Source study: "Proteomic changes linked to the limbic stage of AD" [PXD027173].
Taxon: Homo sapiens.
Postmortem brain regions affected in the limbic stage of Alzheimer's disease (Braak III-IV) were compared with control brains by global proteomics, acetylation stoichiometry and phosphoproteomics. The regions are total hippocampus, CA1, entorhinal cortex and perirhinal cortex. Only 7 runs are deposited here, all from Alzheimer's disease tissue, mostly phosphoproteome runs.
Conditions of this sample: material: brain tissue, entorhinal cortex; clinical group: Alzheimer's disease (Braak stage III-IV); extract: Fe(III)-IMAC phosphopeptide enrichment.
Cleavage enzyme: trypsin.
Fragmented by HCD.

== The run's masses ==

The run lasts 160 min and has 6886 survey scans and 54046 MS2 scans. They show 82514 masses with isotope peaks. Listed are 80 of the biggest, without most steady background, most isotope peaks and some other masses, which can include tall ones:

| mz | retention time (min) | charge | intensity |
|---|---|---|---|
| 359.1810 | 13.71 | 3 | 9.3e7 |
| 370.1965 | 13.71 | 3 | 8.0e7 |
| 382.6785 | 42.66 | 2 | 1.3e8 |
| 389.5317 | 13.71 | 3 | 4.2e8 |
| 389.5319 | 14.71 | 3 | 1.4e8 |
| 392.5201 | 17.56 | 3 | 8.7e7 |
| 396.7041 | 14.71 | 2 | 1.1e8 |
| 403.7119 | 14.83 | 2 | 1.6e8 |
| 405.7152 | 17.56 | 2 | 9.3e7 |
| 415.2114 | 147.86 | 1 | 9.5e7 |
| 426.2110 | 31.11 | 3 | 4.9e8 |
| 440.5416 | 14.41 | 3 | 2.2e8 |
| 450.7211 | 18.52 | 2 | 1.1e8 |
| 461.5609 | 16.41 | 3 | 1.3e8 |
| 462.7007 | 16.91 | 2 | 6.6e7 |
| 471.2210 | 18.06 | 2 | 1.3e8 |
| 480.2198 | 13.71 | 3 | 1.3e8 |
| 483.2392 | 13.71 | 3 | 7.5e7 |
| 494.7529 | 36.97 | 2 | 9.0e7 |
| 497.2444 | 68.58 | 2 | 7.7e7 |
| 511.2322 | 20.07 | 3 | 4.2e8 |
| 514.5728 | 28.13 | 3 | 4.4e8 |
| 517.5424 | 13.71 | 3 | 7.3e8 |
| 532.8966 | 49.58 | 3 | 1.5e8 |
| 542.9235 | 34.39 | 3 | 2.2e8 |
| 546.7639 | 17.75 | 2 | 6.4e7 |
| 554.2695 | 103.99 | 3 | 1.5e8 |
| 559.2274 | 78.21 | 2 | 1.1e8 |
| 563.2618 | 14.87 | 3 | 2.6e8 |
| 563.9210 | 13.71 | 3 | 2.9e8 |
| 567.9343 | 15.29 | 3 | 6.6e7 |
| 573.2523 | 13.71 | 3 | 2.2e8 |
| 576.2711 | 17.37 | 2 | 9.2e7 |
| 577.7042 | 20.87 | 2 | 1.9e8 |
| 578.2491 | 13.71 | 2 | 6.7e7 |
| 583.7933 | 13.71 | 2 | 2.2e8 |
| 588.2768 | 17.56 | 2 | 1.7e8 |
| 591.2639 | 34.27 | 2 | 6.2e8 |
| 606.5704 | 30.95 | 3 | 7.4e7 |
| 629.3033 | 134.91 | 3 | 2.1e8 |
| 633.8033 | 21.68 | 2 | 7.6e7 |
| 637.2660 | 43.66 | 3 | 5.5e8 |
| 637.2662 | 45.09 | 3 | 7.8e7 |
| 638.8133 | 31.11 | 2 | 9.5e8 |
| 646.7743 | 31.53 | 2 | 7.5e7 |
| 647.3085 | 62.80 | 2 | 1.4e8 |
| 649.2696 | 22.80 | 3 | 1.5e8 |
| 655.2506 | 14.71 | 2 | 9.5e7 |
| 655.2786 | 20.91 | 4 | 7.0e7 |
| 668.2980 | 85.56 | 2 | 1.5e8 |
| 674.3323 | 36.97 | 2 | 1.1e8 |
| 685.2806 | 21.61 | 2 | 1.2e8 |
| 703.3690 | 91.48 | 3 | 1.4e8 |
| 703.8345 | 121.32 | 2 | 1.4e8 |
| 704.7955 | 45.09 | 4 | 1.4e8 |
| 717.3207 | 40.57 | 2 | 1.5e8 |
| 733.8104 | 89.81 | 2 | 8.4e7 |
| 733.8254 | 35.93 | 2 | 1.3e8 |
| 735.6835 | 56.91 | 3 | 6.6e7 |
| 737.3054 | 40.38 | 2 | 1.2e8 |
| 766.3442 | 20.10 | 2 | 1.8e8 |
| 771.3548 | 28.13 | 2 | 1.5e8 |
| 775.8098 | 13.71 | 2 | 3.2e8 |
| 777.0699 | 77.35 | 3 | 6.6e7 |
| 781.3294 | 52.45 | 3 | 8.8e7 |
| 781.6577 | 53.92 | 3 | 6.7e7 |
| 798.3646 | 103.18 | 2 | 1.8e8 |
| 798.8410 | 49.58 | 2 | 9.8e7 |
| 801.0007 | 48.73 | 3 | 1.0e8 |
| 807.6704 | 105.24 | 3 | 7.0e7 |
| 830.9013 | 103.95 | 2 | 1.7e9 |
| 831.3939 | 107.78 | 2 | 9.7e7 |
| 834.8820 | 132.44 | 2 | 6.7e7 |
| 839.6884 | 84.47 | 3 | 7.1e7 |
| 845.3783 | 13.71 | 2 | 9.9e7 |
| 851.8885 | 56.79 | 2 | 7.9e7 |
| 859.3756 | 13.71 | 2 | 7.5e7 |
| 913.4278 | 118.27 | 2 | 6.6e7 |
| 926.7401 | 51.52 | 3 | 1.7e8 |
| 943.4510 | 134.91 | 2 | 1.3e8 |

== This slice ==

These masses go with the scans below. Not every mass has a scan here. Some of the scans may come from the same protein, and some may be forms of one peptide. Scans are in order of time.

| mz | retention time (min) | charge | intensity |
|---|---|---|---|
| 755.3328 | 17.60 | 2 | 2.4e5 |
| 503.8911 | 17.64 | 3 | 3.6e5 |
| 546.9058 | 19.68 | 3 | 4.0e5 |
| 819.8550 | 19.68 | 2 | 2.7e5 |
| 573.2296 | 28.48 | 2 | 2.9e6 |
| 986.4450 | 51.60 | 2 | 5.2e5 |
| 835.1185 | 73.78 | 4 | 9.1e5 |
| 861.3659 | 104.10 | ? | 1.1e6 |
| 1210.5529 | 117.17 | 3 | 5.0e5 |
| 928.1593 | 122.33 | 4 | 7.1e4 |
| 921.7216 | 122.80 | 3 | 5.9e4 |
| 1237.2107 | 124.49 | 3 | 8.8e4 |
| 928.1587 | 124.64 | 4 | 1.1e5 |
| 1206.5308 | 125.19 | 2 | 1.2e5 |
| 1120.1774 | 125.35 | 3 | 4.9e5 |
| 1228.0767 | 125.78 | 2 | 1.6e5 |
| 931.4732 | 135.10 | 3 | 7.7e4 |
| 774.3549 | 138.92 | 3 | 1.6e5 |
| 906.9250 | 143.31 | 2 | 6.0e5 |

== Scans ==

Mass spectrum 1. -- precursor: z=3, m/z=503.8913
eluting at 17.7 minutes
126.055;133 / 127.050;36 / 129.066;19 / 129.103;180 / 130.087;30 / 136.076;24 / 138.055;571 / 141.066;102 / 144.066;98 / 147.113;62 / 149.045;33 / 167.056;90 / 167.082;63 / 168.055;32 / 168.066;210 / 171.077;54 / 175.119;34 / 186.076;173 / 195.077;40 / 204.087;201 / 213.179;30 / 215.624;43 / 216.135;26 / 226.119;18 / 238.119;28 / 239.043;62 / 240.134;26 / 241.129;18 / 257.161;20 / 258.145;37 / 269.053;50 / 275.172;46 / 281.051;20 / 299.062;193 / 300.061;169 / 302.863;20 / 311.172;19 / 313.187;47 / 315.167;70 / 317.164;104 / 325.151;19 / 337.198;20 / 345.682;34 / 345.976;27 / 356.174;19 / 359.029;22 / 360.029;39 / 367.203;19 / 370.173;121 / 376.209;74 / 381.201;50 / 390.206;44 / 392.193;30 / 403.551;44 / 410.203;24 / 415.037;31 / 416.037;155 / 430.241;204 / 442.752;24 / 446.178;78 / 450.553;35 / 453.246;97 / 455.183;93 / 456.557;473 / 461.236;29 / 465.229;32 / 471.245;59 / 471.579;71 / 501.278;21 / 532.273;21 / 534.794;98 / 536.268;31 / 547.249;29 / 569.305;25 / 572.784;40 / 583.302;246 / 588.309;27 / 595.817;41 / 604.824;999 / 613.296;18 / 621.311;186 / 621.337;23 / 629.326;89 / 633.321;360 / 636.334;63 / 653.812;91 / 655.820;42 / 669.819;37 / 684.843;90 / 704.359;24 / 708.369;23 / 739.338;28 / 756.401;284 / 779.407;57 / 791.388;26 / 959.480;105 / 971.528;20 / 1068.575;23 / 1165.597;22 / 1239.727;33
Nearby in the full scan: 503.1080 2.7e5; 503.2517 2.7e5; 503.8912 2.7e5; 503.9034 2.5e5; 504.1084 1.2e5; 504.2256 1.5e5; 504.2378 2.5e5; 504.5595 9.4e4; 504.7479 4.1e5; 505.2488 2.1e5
Leading candidate: TS(ph)PTREEPAGEQK (confidence 0.90)
Source protein: Microtubule-associated protein 1A (MAP1A, P78559)
Marked peaks: 147.113 is y1 | 275.172 is y2 | 461.236 is y4 | 532.273 is y5 | 629.326 is y6 | 315.167 is y6++ | 572.784 is y10++ | 621.311 is y11++ | 269.053 is b2 | 129.103 is y1-H2O | 130.087 is y1-NH3 | 257.161 is y2-H2O | 258.145 is y2-NH3 | 655.820 is y12-H3PO4++ | 171.077 is b2-H3PO4

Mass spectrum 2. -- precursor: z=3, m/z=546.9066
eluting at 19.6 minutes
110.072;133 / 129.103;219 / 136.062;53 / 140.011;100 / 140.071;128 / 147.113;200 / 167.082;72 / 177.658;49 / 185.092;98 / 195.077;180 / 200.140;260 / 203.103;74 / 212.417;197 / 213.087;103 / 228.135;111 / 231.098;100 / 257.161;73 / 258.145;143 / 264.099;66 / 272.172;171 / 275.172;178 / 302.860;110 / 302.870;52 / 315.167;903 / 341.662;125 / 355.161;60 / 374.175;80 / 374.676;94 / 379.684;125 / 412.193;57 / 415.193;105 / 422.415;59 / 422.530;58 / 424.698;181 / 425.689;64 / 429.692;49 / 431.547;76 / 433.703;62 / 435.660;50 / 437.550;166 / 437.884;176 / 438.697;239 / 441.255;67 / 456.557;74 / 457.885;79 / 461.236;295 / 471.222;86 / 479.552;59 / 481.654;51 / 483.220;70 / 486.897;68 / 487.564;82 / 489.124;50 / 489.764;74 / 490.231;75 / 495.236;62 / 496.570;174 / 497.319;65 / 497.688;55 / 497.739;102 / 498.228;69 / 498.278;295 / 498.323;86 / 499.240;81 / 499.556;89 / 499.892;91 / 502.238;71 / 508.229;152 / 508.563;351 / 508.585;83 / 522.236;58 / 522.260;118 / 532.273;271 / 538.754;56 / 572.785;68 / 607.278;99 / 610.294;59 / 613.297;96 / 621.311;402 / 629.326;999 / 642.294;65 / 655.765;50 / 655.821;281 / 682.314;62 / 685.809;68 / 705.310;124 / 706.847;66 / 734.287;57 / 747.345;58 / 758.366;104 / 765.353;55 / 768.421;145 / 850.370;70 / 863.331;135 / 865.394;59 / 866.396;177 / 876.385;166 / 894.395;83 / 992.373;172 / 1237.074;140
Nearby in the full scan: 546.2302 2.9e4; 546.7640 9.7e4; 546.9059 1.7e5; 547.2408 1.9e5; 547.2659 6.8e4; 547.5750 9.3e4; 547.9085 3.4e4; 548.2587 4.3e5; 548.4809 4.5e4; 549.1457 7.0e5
Relative to scan 1, the neutral mass is about 129.05 Da heavier. Recurring here: scan 1's y1, y2, y4, y5, y6, y6++, y10++ and y11++.
Leading candidate: ETS(ph)PTREEPAGEQK (confidence 0.99)
Source protein: Microtubule-associated protein 1A (MAP1A, P78559)
Marked peaks: 147.113 is y1 | 275.172 is y2 | 461.236 is y4 | 532.273 is y5 | 629.326 is y6 | 315.167 is y6++ | 758.366 is y7 | 379.684 is y7++ | 522.260 is y9++ | 572.785 is y10++ | 621.311 is y11++ | 231.098 is b2 | 129.103 is y1-H2O | 257.161 is y2-H2O | 258.145 is y2-NH3 | 655.821 is y12-H3PO4++ | 213.087 is b2-H2O | 734.287 is b6-H2O | 863.331 is b7-H2O | 992.373 is b8-H2O | 203.103 is a2 | 355.161 is internal-EPAG | 415.193 is internal-REE | 483.220 is internal-PAGEQ | 613.297 is internal-PTREE

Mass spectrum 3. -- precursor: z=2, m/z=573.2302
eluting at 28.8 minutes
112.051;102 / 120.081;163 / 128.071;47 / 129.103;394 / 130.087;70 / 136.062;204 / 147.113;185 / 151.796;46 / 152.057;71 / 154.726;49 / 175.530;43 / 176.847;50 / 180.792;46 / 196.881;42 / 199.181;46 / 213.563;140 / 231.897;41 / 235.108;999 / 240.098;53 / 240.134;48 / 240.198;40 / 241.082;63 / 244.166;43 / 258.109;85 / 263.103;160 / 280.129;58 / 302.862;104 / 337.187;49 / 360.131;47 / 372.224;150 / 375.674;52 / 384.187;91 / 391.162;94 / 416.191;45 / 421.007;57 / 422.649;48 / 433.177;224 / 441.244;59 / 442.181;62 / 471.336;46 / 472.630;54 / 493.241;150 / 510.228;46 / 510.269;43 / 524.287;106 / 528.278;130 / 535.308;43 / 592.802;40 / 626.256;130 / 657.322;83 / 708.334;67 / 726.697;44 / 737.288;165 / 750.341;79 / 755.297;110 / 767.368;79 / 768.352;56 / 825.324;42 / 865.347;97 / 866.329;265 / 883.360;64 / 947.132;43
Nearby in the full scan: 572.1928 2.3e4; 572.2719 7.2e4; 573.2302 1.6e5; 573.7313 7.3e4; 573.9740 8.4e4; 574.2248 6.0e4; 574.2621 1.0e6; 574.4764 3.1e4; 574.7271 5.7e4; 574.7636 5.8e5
Leading candidate: DFQESS(ph)PQK (confidence 0.98)
Source protein: Microtubule-associated protein 1A (MAP1A, P78559)
Marked peaks: 147.113 is y1 | 372.224 is y3 | 626.256 is y5 | 755.297 is y6 | 883.360 is y7 | 442.181 is y7++ | 263.103 is b2 | 391.162 is b3 | 129.103 is y1-H2O | 130.087 is y1-NH3 | 441.244 is y4-H3PO4 | 528.278 is y5-H3PO4 | 657.322 is y6-H3PO4 | 737.288 is y6-H2O | 865.347 is y7-H2O | 866.329 is y7-NH3 | 433.177 is y7-H2O++ | 235.108 is a2 | 240.098 is internal-QE-H2O | 258.109 is internal-QE | 120.081 is imm F

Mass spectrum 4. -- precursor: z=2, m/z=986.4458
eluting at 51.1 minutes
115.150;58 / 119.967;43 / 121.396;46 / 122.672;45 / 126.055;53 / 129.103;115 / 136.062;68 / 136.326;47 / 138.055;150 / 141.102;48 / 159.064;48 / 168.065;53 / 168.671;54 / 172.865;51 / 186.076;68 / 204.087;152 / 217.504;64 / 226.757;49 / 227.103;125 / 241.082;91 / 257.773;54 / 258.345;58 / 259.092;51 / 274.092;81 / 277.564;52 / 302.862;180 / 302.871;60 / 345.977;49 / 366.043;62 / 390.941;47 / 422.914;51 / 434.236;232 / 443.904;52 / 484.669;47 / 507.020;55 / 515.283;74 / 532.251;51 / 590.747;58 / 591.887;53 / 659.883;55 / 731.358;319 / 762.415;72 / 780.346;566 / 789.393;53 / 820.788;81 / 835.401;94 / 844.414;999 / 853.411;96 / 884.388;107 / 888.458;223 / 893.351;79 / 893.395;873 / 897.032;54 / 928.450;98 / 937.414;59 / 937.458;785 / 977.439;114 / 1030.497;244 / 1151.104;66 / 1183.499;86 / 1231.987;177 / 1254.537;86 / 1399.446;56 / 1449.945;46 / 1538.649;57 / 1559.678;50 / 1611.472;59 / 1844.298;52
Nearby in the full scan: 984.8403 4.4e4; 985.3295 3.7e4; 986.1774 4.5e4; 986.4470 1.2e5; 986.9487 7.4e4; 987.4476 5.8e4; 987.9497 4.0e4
Leading candidate: SVPEPHAATAS(ph)PPTDGTTR (confidence 0.75); else SVPEPHAAT(ph)ASPPTDGTTR (confidence 0.10); else something else (confidence 0.15)
Too few site-determining ions to place the modification firmly.
Source protein: Microtubule-associated protein 1A (MAP1A, P78559)
Marked peaks, assuming the first: 434.236 is y4 | 844.414 is y8 | 1183.499 is y11 | 1254.537 is y12 | 1559.678 is y15 | 780.346 is y15++ | 893.395 is y17++ | 789.393 is b8 | 1538.649 is b15 | 731.358 is y15-H3PO4++ | 884.388 is y17-H2O++ | 1030.497 is b11-H3PO4 | 937.458 is precursor-H3PO4++ | 977.439 is precursor-H2O++ | 227.103 is internal-PE | 532.251 is internal-PEPHA

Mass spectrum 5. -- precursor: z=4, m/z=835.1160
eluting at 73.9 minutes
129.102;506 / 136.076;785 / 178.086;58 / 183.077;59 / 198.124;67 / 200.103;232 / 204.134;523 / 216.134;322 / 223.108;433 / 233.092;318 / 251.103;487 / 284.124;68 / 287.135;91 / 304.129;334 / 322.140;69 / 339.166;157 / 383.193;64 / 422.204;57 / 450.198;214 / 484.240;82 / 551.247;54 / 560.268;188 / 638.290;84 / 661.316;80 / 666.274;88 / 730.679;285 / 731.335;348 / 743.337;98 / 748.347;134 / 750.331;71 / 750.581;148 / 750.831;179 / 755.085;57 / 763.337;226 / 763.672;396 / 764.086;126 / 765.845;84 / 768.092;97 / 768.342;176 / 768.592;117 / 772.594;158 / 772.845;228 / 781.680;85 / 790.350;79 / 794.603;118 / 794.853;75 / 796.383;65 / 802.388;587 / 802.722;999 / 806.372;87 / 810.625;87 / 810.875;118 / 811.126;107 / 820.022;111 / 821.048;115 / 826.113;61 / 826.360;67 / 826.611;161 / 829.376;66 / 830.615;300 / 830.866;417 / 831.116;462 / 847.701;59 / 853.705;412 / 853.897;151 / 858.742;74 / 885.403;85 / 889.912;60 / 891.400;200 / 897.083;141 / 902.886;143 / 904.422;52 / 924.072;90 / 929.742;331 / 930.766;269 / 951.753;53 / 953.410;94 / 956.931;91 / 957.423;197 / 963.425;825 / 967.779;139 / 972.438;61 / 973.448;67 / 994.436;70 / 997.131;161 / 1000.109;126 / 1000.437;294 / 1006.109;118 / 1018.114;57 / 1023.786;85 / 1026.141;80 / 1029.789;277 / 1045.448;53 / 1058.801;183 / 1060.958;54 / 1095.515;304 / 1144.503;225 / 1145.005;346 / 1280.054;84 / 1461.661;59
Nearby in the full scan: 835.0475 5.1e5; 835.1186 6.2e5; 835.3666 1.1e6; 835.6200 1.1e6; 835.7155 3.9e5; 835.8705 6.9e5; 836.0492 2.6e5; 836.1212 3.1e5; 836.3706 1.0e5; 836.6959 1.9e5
Leading candidate: YSAQTDITDDSLDRKSPASSFSHST(ph)PSGN(deam)GK (confidence 0.70); else something else (confidence 0.30)
Source protein: Microtubule-associated protein 1A (MAP1A, P78559), if the peptide is right
Marked peaks: 204.134 is y2 | 560.268 is y6 | 956.931 is y18++ | 638.290 is y18+++ | 743.337 is y21+++ | 781.680 is y22+++ | 820.022 is y23+++ | 1280.054 is y24++ | 853.705 is y24+++ | 891.400 is y25+++ | 929.742 is y26+++ | 963.425 is y27+++ | 1006.109 is y28+++ | 1029.789 is y29+++ | 772.594 is y29++++ | 1058.801 is y30+++ | 251.103 is b2 | 322.140 is b3 | 450.198 is b4 | 551.247 is b5 | 666.274 is b6 | 1045.448 is b29+++ | 129.102 is y1-H2O | 765.845 is y16-H3PO4++ | 233.092 is b2-H2O | 304.129 is b3-H2O | 889.912 is b16-H2O++ | 223.108 is a2 | 422.204 is a4 | 810.625 is precursor-H3PO4++++ | 830.615 is precursor-H2O++++ | 830.866 is precursor-NH3++++ | 287.135 is internal-SAQ | 136.076 is imm Y | 772.845 is y29++++ iso1 | 810.875 is precursor-H3PO4++++ iso1 | 811.126 is precursor-H3PO4++++ iso2 | 831.116 is precursor-NH3++++ iso1

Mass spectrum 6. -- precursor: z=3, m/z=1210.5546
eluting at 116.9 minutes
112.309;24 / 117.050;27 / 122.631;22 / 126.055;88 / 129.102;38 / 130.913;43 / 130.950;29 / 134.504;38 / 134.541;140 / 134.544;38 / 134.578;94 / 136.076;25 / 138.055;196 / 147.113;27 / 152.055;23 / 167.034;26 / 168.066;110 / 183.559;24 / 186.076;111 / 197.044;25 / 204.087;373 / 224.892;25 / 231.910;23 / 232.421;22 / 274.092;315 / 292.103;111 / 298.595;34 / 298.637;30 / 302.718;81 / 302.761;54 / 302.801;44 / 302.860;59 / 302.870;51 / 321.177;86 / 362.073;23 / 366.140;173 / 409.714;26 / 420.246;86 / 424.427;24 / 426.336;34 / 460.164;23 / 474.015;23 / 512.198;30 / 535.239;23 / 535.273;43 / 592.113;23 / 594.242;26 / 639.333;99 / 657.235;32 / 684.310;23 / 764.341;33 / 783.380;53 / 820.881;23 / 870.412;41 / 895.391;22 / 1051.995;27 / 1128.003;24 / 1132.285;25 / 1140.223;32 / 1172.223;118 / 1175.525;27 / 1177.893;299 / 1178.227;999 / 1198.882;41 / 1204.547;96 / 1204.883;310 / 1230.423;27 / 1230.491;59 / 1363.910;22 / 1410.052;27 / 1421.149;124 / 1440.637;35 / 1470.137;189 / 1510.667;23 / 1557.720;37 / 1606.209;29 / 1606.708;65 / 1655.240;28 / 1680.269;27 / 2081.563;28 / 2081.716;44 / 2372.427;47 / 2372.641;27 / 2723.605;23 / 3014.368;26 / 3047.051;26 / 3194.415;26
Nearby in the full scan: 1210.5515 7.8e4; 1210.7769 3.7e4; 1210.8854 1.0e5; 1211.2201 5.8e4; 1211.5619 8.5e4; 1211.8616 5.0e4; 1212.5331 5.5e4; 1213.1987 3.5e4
Leading candidate: DRWPEVSPEDTQSLSLSEES(ph)PSKETSLDVSSK (confidence 0.75); else DRWPEVSPEDTQSLSLS(ph)EESPSKETSLDVSSK (confidence 0.10); else something else (confidence 0.15)
Too few site-determining ions to place the modification firmly.
Source protein: Microtubule-associated protein 1A (MAP1A, P78559)
Marked peaks, assuming the first: 147.113 is y1 | 321.177 is y3 | 420.246 is y4 | 535.273 is y5 | 639.333 is y12++ | 895.391 is y16++ | 1051.995 is y19++ | 684.310 is b5 | 783.380 is b6 | 870.412 is b7 | 1440.637 is b12 | 764.341 is b13++ | 820.881 is b14++ | 1655.240 is b29++ | 129.102 is y1-H2O | 409.714 is y8-H2O++ | 1128.003 is b20-H3PO4++ | 1177.893 is precursor-H3PO4+++ | 1204.547 is precursor-H2O+++ | 1204.883 is precursor-NH3+++ | 1178.227 is precursor-H3PO4+++ iso1

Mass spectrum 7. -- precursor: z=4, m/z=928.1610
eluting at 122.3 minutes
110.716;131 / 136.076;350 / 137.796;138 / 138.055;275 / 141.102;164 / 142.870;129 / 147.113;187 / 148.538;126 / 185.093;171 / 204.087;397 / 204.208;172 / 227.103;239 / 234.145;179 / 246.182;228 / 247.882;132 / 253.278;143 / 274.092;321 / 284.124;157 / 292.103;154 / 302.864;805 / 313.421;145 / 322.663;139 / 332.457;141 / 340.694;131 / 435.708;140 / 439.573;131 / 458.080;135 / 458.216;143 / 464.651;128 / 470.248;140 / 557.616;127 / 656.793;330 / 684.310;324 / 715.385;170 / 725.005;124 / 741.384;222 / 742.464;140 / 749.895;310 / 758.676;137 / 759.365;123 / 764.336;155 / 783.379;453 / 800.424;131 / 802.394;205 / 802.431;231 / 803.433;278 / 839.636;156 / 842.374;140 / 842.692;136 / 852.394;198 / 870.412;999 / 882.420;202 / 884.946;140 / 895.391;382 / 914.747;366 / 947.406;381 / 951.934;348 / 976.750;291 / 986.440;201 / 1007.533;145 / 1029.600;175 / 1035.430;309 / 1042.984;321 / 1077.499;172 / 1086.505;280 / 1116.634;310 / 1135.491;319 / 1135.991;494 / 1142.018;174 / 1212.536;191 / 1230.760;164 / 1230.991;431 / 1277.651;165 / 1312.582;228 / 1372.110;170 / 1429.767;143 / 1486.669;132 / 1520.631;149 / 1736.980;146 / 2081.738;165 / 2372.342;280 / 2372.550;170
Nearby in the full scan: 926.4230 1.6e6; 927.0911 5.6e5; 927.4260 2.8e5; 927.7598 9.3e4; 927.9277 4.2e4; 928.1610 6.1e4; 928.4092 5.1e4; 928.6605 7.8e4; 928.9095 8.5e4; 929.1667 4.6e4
Leading candidate: DRWPEVSPEDTQSLS(ph)LSEES(ph)PSKETSLDVSSK (confidence 0.70); else DRWPEVSPEDTQSLS(ph)LS(ph)EESPSKETSLDVSSK (confidence 0.05); else DRWPEVSPEDTQSLSLS(ph)EES(ph)PSKETSLDVSSK (confidence 0.05); else something else (confidence 0.20)
Too few site-determining ions to place the modification firmly.
Source protein: Microtubule-associated protein 1A (MAP1A, P78559)
Marked peaks, assuming the first: 147.113 is y1 | 234.145 is y2 | 1277.651 is y12 | 895.391 is y16++ | 951.934 is y17++ | 1035.430 is y18++ | 1135.491 is y20++ | 947.406 is y25+++ | 458.216 is b3 | 684.310 is b5 | 783.379 is b6 | 870.412 is b7 | 435.708 is b7++ | 1312.582 is b11 | 656.793 is b11++ | 764.336 is b13++ | 986.440 is y18-H3PO4++ | 1042.984 is y19-H3PO4++ | 1086.505 is y20-H3PO4++ | 852.394 is b7-H2O | 1135.991 is y20++ iso1

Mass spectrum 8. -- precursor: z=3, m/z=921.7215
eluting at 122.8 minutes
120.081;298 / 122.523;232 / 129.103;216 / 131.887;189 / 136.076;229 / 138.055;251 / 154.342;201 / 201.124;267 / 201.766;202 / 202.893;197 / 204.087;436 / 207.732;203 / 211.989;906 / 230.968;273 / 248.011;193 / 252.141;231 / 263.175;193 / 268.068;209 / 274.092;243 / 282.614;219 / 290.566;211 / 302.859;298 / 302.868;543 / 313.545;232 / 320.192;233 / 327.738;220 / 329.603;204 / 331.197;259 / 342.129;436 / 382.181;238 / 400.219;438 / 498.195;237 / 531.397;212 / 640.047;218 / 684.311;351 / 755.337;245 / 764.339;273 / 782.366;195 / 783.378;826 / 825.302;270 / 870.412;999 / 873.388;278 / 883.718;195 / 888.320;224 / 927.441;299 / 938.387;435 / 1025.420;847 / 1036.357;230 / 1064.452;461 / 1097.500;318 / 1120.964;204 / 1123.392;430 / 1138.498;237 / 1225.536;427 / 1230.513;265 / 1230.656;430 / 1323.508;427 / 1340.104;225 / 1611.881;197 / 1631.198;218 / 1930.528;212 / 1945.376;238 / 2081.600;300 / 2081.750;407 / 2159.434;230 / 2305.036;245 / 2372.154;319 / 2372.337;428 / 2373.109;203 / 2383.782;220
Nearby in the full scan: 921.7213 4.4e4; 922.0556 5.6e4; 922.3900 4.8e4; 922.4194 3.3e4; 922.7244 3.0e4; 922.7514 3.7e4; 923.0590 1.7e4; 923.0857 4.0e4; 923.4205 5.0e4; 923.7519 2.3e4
Leading candidate: DRWPEVSPEDTQSLSLS(ph)EES(ph)PSK (confidence 0.90)
Source protein: Microtubule-associated protein 1A (MAP1A, P78559)
Marked peaks: 331.197 is y3 | 498.195 is y4 | 1036.357 is y8 | 1123.392 is y9 | 1323.508 is y11 | 684.311 is b5 | 783.378 is b6 | 870.412 is b7 | 764.339 is b13++ | 129.103 is y1-H2O | 400.219 is y4-H3PO4 | 825.302 is y7-H3PO4 | 938.387 is y8-H3PO4 | 1025.420 is y9-H3PO4 | 1138.498 is y10-H3PO4 | 1225.536 is y11-H3PO4 | 755.337 is b13-H2O++ | 342.129 is internal-PED

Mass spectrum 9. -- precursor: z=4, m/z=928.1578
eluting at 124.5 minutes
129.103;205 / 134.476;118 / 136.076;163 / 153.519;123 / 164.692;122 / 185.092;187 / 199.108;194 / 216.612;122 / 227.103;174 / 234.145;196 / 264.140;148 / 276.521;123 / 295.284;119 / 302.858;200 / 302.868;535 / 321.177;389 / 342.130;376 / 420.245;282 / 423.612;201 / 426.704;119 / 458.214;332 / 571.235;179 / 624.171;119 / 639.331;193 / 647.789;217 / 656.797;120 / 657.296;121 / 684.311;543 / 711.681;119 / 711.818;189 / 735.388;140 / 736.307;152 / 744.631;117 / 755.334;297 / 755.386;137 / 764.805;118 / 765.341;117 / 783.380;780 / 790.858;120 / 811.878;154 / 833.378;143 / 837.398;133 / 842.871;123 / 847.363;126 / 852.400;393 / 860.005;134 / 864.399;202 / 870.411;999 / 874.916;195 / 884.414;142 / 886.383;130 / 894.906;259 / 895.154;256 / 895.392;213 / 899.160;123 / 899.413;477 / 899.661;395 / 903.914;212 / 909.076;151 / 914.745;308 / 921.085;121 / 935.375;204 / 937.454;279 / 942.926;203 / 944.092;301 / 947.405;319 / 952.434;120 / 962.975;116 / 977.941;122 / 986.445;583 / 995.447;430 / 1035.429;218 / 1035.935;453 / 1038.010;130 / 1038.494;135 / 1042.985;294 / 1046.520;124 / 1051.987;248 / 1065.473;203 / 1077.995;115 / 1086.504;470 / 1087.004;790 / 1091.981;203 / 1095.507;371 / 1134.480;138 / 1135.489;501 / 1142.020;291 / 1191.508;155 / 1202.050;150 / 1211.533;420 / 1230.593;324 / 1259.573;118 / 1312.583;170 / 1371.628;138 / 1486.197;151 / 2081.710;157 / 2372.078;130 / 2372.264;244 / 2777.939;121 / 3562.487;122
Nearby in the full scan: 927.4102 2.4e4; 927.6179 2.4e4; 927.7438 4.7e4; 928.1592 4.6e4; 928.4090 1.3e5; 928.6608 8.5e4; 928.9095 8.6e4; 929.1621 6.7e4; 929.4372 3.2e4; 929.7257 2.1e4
Leading candidate: DRWPEVSPEDTQSLSLS(ph)EES(ph)PSKETSLDVSSK (confidence 0.40); else DRWPEVSPEDTQSLSLSEES(ph)PS(ph)KETSLDVSSK (confidence 0.35); else DRWPEVSPEDTQSLSLSEES(ph)PSKET(ph)SLDVSSK (confidence 0.15)
Too few site-determining ions to place the modification firmly.
Source protein: Microtubule-associated protein 1A (MAP1A, P78559)
Marked peaks, assuming the first: 234.145 is y2 | 321.177 is y3 | 420.245 is y4 | 735.388 is y7 | 639.331 is y12++ | 935.375 is y16++ | 1035.429 is y18++ | 1091.981 is y19++ | 1135.489 is y20++ | 947.405 is y25+++ | 458.214 is b3 | 684.311 is b5 | 783.380 is b6 | 870.411 is b7 | 1211.533 is b10 | 1312.583 is b11 | 656.797 is b11++ | 864.399 is b15++ | 129.103 is y1-H2O | 842.871 is y15-H2O++ | 886.383 is y16-H3PO4++ | 942.926 is y17-H3PO4++ | 986.445 is y18-H3PO4++ | 1042.985 is y19-H3PO4++ | 1086.504 is y20-H3PO4++ | 1371.628 is y25-H3PO4++ | 852.400 is b7-H2O | 426.704 is b7-H2O++ | 647.789 is b11-H2O++ | 711.818 is b12-H2O++ | 755.334 is b13-H2O++ | 811.878 is b14-H2O++ | 755.386 is a6 | 185.092 is internal-SP | 199.108 is internal-PE-CO | 227.103 is internal-PE | 342.130 is internal-PED | 571.235 is internal-PEDTQ | 657.296 is b11++ iso1 | 1035.935 is y18++ iso1 | 1087.004 is y20-H3PO4++ iso1

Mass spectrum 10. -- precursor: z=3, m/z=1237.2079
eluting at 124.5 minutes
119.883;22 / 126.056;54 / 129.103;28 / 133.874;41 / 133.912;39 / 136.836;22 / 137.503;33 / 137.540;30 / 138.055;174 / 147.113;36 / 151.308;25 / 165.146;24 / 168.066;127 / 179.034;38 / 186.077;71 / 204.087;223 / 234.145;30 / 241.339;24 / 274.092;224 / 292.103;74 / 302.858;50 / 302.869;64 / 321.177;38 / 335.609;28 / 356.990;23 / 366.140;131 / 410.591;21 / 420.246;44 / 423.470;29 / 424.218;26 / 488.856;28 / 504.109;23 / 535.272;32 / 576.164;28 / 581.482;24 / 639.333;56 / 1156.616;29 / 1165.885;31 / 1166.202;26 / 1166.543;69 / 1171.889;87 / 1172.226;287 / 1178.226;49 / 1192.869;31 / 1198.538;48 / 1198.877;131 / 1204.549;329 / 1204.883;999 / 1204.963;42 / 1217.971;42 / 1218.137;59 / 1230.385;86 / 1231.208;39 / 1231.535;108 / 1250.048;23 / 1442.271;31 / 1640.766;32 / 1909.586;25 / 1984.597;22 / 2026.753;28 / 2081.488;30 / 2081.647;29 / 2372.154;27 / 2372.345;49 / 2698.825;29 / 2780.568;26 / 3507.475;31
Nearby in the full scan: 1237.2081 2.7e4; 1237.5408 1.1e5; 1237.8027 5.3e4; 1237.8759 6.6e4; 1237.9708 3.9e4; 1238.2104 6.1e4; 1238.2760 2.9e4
Leading candidate: DRWPEVSPEDTQSLSLS(ph)EES(ph)PSKETSLDVSSK (confidence 0.25); else DRWPEVSPEDTQSLS(ph)LSEES(ph)PSKETSLDVSSK (confidence 0.25); else DRWPEVS(ph)PEDTQSLSLSEES(ph)PSKETSLDVSSK (confidence 0.05); else something else (confidence 0.45)
Too few site-determining ions to place the modification firmly.
Source protein: Microtubule-associated protein 1A (MAP1A, P78559), if the peptide is right
Marked peaks, assuming the first: 147.113 is y1 | 234.145 is y2 | 321.177 is y3 | 420.246 is y4 | 535.272 is y5 | 639.333 is y12++ | 1250.048 is y22++ | 1640.766 is b14 | 129.103 is y1-H2O | 1204.549 is precursor-H3PO4+++ | 1231.208 is precursor-H2O+++ | 1231.535 is precursor-NH3+++ | 1204.883 is precursor-H3PO4+++ iso1

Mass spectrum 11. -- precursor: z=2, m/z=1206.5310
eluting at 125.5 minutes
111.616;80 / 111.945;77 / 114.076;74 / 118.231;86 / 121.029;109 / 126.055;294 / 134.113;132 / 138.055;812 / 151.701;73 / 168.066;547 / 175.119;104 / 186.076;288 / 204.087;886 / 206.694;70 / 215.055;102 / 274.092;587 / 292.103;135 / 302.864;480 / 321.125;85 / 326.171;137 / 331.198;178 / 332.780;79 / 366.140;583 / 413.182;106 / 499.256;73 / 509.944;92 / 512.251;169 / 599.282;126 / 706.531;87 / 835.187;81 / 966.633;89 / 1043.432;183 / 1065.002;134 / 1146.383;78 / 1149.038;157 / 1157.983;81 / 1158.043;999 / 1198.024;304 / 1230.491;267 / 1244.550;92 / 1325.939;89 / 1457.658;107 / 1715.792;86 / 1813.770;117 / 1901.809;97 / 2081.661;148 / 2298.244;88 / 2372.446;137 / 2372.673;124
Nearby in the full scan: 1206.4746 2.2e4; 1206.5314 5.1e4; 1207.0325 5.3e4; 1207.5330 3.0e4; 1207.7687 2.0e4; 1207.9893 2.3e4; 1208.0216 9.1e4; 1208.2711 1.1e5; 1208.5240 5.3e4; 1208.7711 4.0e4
Leading candidate: WPEVSPEDTQSLSLSEES(ph)PSK (confidence 0.80); else WPEVSPEDTQSLSLS(ph)EESPSK (confidence 0.05)
Too few site-determining ions to place the modification firmly.
Source protein: Microtubule-associated protein 1A (MAP1A, P78559)
Marked peaks, assuming the first: 331.198 is y3 | 1043.432 is y9 | 1813.770 is y16 | 413.182 is b3 | 512.251 is b4 | 599.282 is b5 | 1715.792 is y16-H3PO4 | 1198.024 is precursor-NH3++

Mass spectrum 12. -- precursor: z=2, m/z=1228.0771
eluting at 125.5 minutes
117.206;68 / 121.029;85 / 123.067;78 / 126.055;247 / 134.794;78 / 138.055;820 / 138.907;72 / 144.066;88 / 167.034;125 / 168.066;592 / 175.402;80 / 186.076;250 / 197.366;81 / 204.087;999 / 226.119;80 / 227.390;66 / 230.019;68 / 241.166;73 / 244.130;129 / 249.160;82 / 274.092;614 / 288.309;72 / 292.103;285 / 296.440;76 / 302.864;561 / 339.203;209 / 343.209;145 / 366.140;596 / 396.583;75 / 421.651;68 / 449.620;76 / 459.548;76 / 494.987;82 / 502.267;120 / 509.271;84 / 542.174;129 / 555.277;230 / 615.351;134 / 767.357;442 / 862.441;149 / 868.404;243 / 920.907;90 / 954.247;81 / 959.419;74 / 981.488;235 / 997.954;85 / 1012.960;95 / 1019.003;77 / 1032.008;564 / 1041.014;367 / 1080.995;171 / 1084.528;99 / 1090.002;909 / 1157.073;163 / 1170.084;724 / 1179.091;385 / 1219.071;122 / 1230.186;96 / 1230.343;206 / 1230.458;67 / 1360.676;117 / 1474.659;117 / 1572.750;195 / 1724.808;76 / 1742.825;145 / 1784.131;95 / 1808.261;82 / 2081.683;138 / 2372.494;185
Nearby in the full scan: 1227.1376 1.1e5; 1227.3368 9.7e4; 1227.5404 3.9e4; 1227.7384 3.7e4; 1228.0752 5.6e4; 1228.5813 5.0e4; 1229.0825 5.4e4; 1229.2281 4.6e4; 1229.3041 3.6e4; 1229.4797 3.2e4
Leading candidate: YLPGAITS(ph)PDEHILTPDSSFSK (confidence 0.65); else YLPGAIT(ph)SPDEHILTPDSSFSK (confidence 0.25)
Too few site-determining ions to place the modification firmly.
Source protein: Microtubule-associated protein 1A (MAP1A, P78559)
Marked peaks, assuming the first: 555.277 is y5 | 767.357 is y7 | 868.404 is y8 | 981.488 is y9 | 1360.676 is y12 | 1572.750 is y14 | 920.907 is y16++ | 1012.960 is y18++ | 1090.002 is y20++ | 502.267 is b5 | 615.351 is b6 | 1474.659 is b13 | 1742.825 is y16-H3PO4 | 1041.014 is y20-H3PO4++ | 1080.995 is y20-H2O++ | 249.160 is a2 | 1179.091 is precursor-H3PO4++ | 1219.071 is precursor-H2O++ | 226.119 is internal-PGA | 339.203 is internal-LPGA

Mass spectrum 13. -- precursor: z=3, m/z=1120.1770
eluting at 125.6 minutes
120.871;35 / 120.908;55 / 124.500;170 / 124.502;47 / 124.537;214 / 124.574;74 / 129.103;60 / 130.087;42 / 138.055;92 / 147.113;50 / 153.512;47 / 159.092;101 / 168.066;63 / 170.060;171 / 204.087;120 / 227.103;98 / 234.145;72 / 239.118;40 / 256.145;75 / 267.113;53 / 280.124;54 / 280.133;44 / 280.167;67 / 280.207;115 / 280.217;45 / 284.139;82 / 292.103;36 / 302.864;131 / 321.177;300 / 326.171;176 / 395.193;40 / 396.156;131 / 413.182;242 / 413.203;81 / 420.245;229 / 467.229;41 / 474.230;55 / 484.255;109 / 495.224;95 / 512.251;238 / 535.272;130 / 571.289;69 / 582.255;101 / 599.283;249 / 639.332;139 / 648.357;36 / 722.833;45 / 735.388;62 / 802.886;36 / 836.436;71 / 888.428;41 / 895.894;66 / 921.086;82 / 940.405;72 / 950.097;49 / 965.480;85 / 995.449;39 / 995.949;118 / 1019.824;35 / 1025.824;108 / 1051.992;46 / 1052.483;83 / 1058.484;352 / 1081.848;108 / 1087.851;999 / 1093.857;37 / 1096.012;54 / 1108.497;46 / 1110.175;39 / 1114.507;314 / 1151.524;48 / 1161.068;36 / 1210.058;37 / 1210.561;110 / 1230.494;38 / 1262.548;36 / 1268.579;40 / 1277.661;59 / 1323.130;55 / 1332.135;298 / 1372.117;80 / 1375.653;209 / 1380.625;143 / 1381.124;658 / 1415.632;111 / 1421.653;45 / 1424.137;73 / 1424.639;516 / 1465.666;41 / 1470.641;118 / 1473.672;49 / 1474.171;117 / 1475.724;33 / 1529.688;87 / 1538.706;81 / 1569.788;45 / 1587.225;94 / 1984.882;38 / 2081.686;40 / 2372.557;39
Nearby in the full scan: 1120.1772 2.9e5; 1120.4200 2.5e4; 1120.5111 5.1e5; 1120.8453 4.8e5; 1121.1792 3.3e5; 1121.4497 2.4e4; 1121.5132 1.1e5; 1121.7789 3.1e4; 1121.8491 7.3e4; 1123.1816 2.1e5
Leading candidate: WPEVSPEDTQSLSLSEES(ph)PSKETSLDVSSK (confidence 0.98)
Source protein: Microtubule-associated protein 1A (MAP1A, P78559)
Marked peaks: 147.113 is y1 | 234.145 is y2 | 321.177 is y3 | 420.245 is y4 | 535.272 is y5 | 648.357 is y6 | 735.388 is y7 | 836.436 is y8 | 965.480 is y9 | 1277.661 is y12 | 639.332 is y12++ | 722.833 is y13++ | 995.449 is y18++ | 1051.992 is y19++ | 1210.058 is y22++ | 1380.625 is y25++ | 1424.137 is y26++ | 1473.672 is y27++ | 284.139 is b2 | 413.182 is b3 | 512.251 is b4 | 599.283 is b5 | 940.405 is b8 | 129.103 is y1-H2O | 130.087 is y1-NH3 | 1475.724 is y14-H3PO4 | 802.886 is y15-H3PO4++ | 1161.068 is y22-H3PO4++ | 1372.117 is y25-NH3++ | 1415.632 is y26-NH3++ | 1529.688 is y28-NH3++ | 256.145 is a2 | 484.255 is a4 | 571.289 is a5 | 1114.507 is precursor-NH3+++ | 326.171 is internal-PEV | 413.203 is internal-PEVS | 159.092 is imm W | 1474.171 is y27++ iso1

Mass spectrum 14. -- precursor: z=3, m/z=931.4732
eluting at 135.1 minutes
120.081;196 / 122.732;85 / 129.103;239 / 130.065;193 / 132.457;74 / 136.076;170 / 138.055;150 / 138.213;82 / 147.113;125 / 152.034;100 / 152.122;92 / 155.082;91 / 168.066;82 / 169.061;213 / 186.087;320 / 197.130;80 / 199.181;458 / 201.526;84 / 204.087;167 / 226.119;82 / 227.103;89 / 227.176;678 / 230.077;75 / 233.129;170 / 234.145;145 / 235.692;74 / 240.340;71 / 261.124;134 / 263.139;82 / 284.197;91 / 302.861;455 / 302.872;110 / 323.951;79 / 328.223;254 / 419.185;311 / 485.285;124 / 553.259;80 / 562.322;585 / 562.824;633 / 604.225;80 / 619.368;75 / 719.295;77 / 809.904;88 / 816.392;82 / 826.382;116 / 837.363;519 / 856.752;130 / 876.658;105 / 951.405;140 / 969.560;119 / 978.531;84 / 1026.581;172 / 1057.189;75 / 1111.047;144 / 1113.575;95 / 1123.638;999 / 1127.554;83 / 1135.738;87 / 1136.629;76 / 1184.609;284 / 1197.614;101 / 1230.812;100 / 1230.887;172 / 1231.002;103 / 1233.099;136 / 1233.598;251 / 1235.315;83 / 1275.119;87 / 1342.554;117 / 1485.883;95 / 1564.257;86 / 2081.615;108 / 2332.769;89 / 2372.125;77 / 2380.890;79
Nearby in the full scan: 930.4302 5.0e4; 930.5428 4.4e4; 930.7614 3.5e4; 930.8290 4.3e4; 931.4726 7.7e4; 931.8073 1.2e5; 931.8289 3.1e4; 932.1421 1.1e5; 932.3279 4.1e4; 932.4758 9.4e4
Leading candidate: ILTPDSSFSKS(ph)PESLPGPALEDIAIK (confidence 0.35); else ILTPDS(ph)SFSKSPESLPGPALEDIAIK (confidence 0.05); else ILTPDSS(ph)FSKSPESLPGPALEDIAIK (confidence 0.05); else ILTPDSSFSKSPES(ph)LPGPALEDIAIK (confidence 0.05); else something else (confidence 0.50)
Too few site-determining ions to place the modification firmly.
Source protein: Microtubule-associated protein 1A (MAP1A, P78559), if the peptide is right
Marked peaks, assuming the first: 147.113 is y1 | 969.560 is y9 | 485.285 is y9++ | 1026.581 is y10 | 1123.638 is y11 | 562.322 is y11++ | 1233.099 is y23++ | 227.176 is b2 | 328.223 is b3 | 129.103 is y1-H2O | 1275.119 is y24-NH3++ | 826.382 is b15-H2O++ | 199.181 is a2 | 226.119 is internal-GPA | 120.081 is imm F | 562.824 is y11++ iso1 | 1233.598 is y23++ iso1

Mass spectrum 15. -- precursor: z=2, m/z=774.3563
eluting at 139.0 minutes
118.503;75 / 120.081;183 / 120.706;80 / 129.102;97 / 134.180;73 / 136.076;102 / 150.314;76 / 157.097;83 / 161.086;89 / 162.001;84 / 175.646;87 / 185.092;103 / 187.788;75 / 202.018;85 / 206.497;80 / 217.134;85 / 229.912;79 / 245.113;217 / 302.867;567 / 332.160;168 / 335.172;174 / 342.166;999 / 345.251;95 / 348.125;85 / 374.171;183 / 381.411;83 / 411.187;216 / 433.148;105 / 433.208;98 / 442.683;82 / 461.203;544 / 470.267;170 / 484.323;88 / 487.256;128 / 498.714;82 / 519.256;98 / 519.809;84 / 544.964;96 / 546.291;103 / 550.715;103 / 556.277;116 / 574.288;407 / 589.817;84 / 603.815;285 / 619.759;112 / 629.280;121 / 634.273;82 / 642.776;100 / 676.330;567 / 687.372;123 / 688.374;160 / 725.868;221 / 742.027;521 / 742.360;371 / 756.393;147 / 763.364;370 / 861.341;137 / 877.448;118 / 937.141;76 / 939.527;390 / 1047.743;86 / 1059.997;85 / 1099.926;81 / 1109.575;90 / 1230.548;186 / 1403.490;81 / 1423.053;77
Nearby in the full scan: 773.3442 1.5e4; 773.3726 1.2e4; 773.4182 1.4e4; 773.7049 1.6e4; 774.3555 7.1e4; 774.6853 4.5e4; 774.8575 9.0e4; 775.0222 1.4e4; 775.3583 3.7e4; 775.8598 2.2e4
Leading candidate: SPFEIISPPAS(ph)PPE (confidence 0.95)
Source protein: Microtubule-associated protein 1A (MAP1A, P78559)
Marked peaks: 245.113 is y2 | 342.166 is y3 | 861.341 is y8 | 185.092 is b2 | 332.160 is b3 | 461.203 is b4 | 574.288 is b5 | 687.372 is b6 | 411.187 is y4-H3PO4 | 676.330 is y7-H3PO4 | 763.364 is y8-H3PO4 | 556.277 is b5-H2O | 756.393 is b7-H2O | 157.097 is a2 | 433.208 is a4 | 546.291 is a5 | 374.171 is internal-PFE | 433.148 is internal-PPAS(ph) | 487.256 is internal-PFEI | 120.081 is imm F

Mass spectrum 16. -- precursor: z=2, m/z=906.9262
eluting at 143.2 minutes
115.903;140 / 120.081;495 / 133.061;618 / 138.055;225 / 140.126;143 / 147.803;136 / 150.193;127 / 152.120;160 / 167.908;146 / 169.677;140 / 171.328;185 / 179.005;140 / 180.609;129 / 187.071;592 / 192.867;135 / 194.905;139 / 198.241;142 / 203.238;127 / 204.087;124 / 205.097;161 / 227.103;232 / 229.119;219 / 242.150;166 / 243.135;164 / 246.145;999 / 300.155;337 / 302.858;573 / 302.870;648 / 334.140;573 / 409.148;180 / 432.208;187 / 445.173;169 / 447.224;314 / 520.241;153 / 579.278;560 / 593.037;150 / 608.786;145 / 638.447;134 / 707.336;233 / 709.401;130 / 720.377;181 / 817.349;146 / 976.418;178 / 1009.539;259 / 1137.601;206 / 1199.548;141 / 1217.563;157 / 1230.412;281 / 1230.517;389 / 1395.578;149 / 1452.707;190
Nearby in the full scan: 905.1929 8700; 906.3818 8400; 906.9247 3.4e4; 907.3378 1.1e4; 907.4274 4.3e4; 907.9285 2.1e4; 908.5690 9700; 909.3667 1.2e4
Leading candidate: QLS(ph)PESLGTLQFGELN (confidence 0.80); else QLSPES(ph)LGTLQFGELN (confidence 0.10)
Too few site-determining ions to place the modification firmly.
Source protein: Microtubule-associated protein 1A (MAP1A, P78559)
Marked peaks, assuming the first: 133.061 is y1 | 246.145 is y2 | 432.208 is y4 | 579.278 is y5 | 707.336 is y6 | 242.150 is b2 | 409.148 is b3 | 229.119 is y2-NH3 | 817.349 is b7-H2O | 300.155 is internal-GEL | 334.140 is internal-FGE | 447.224 is internal-FGEL | 120.081 is imm F

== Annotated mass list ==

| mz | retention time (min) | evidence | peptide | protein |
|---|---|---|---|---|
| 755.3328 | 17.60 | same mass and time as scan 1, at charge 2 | TS(ph)PTREEPAGEQK | MAP1A |
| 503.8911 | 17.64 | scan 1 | TS(ph)PTREEPAGEQK | MAP1A |
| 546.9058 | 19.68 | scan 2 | ETS(ph)PTREEPAGEQK | MAP1A |
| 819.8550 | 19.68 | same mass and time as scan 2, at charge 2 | ETS(ph)PTREEPAGEQK | MAP1A |
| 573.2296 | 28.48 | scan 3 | DFQESS(ph)PQK | MAP1A |
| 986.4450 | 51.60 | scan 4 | SVPEPHAATAS(ph)PPTDGTTR (site uncertain) | MAP1A |
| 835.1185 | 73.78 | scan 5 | YSAQTDITDDSLDRKSPASSFSHST(ph)PSGN(deam)GK (uncertain) | MAP1A, if the peptide is right |
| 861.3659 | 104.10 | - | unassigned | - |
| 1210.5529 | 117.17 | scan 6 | DRWPEVSPEDTQSLSLSEES(ph)PSKETSLDVSSK (site uncertain) | MAP1A |
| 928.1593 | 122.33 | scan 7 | DRWPEVSPEDTQSLS(ph)LSEES(ph)PSKETSLDVSSK (site uncertain) | MAP1A |
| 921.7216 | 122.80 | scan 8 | DRWPEVSPEDTQSLSLS(ph)EES(ph)PSK | MAP1A |
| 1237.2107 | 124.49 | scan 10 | DRWPEVSPEDTQSLSLS(ph)EES(ph)PSKETSLDVSSK (only a guess) | MAP1A, if the peptide is right |
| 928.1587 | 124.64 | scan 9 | DRWPEVSPEDTQSLSLS(ph)EES(ph)PSKETSLDVSSK (site uncertain) | MAP1A |
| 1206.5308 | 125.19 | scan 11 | WPEVSPEDTQSLSLSEES(ph)PSK (site uncertain) | MAP1A |
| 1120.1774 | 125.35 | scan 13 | WPEVSPEDTQSLSLSEES(ph)PSKETSLDVSSK | MAP1A |
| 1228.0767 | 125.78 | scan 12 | YLPGAITS(ph)PDEHILTPDSSFSK (site uncertain) | MAP1A |
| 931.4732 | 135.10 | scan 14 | ILTPDSSFSKS(ph)PESLPGPALEDIAIK (only a guess) | MAP1A, if the peptide is right |
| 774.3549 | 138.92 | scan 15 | SPFEIISPPAS(ph)PPE | MAP1A |
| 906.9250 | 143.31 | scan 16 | QLS(ph)PESLGTLQFGELN (site uncertain) | MAP1A |

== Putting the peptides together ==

- Scans 1, 2, 3, 4, 6, 7, 8, 9, 11, 12, 13, 15 and 16: 11 peptides of Microtubule-associated protein 1A (MAP1A, P78559). These scans cover residues 1184-1231, 1254-1272, 1304-1325, 1652-1665, 1757-1765 and 1791-1804 of its 2803 residues. Scans 5, 10 and 14 may belong here too.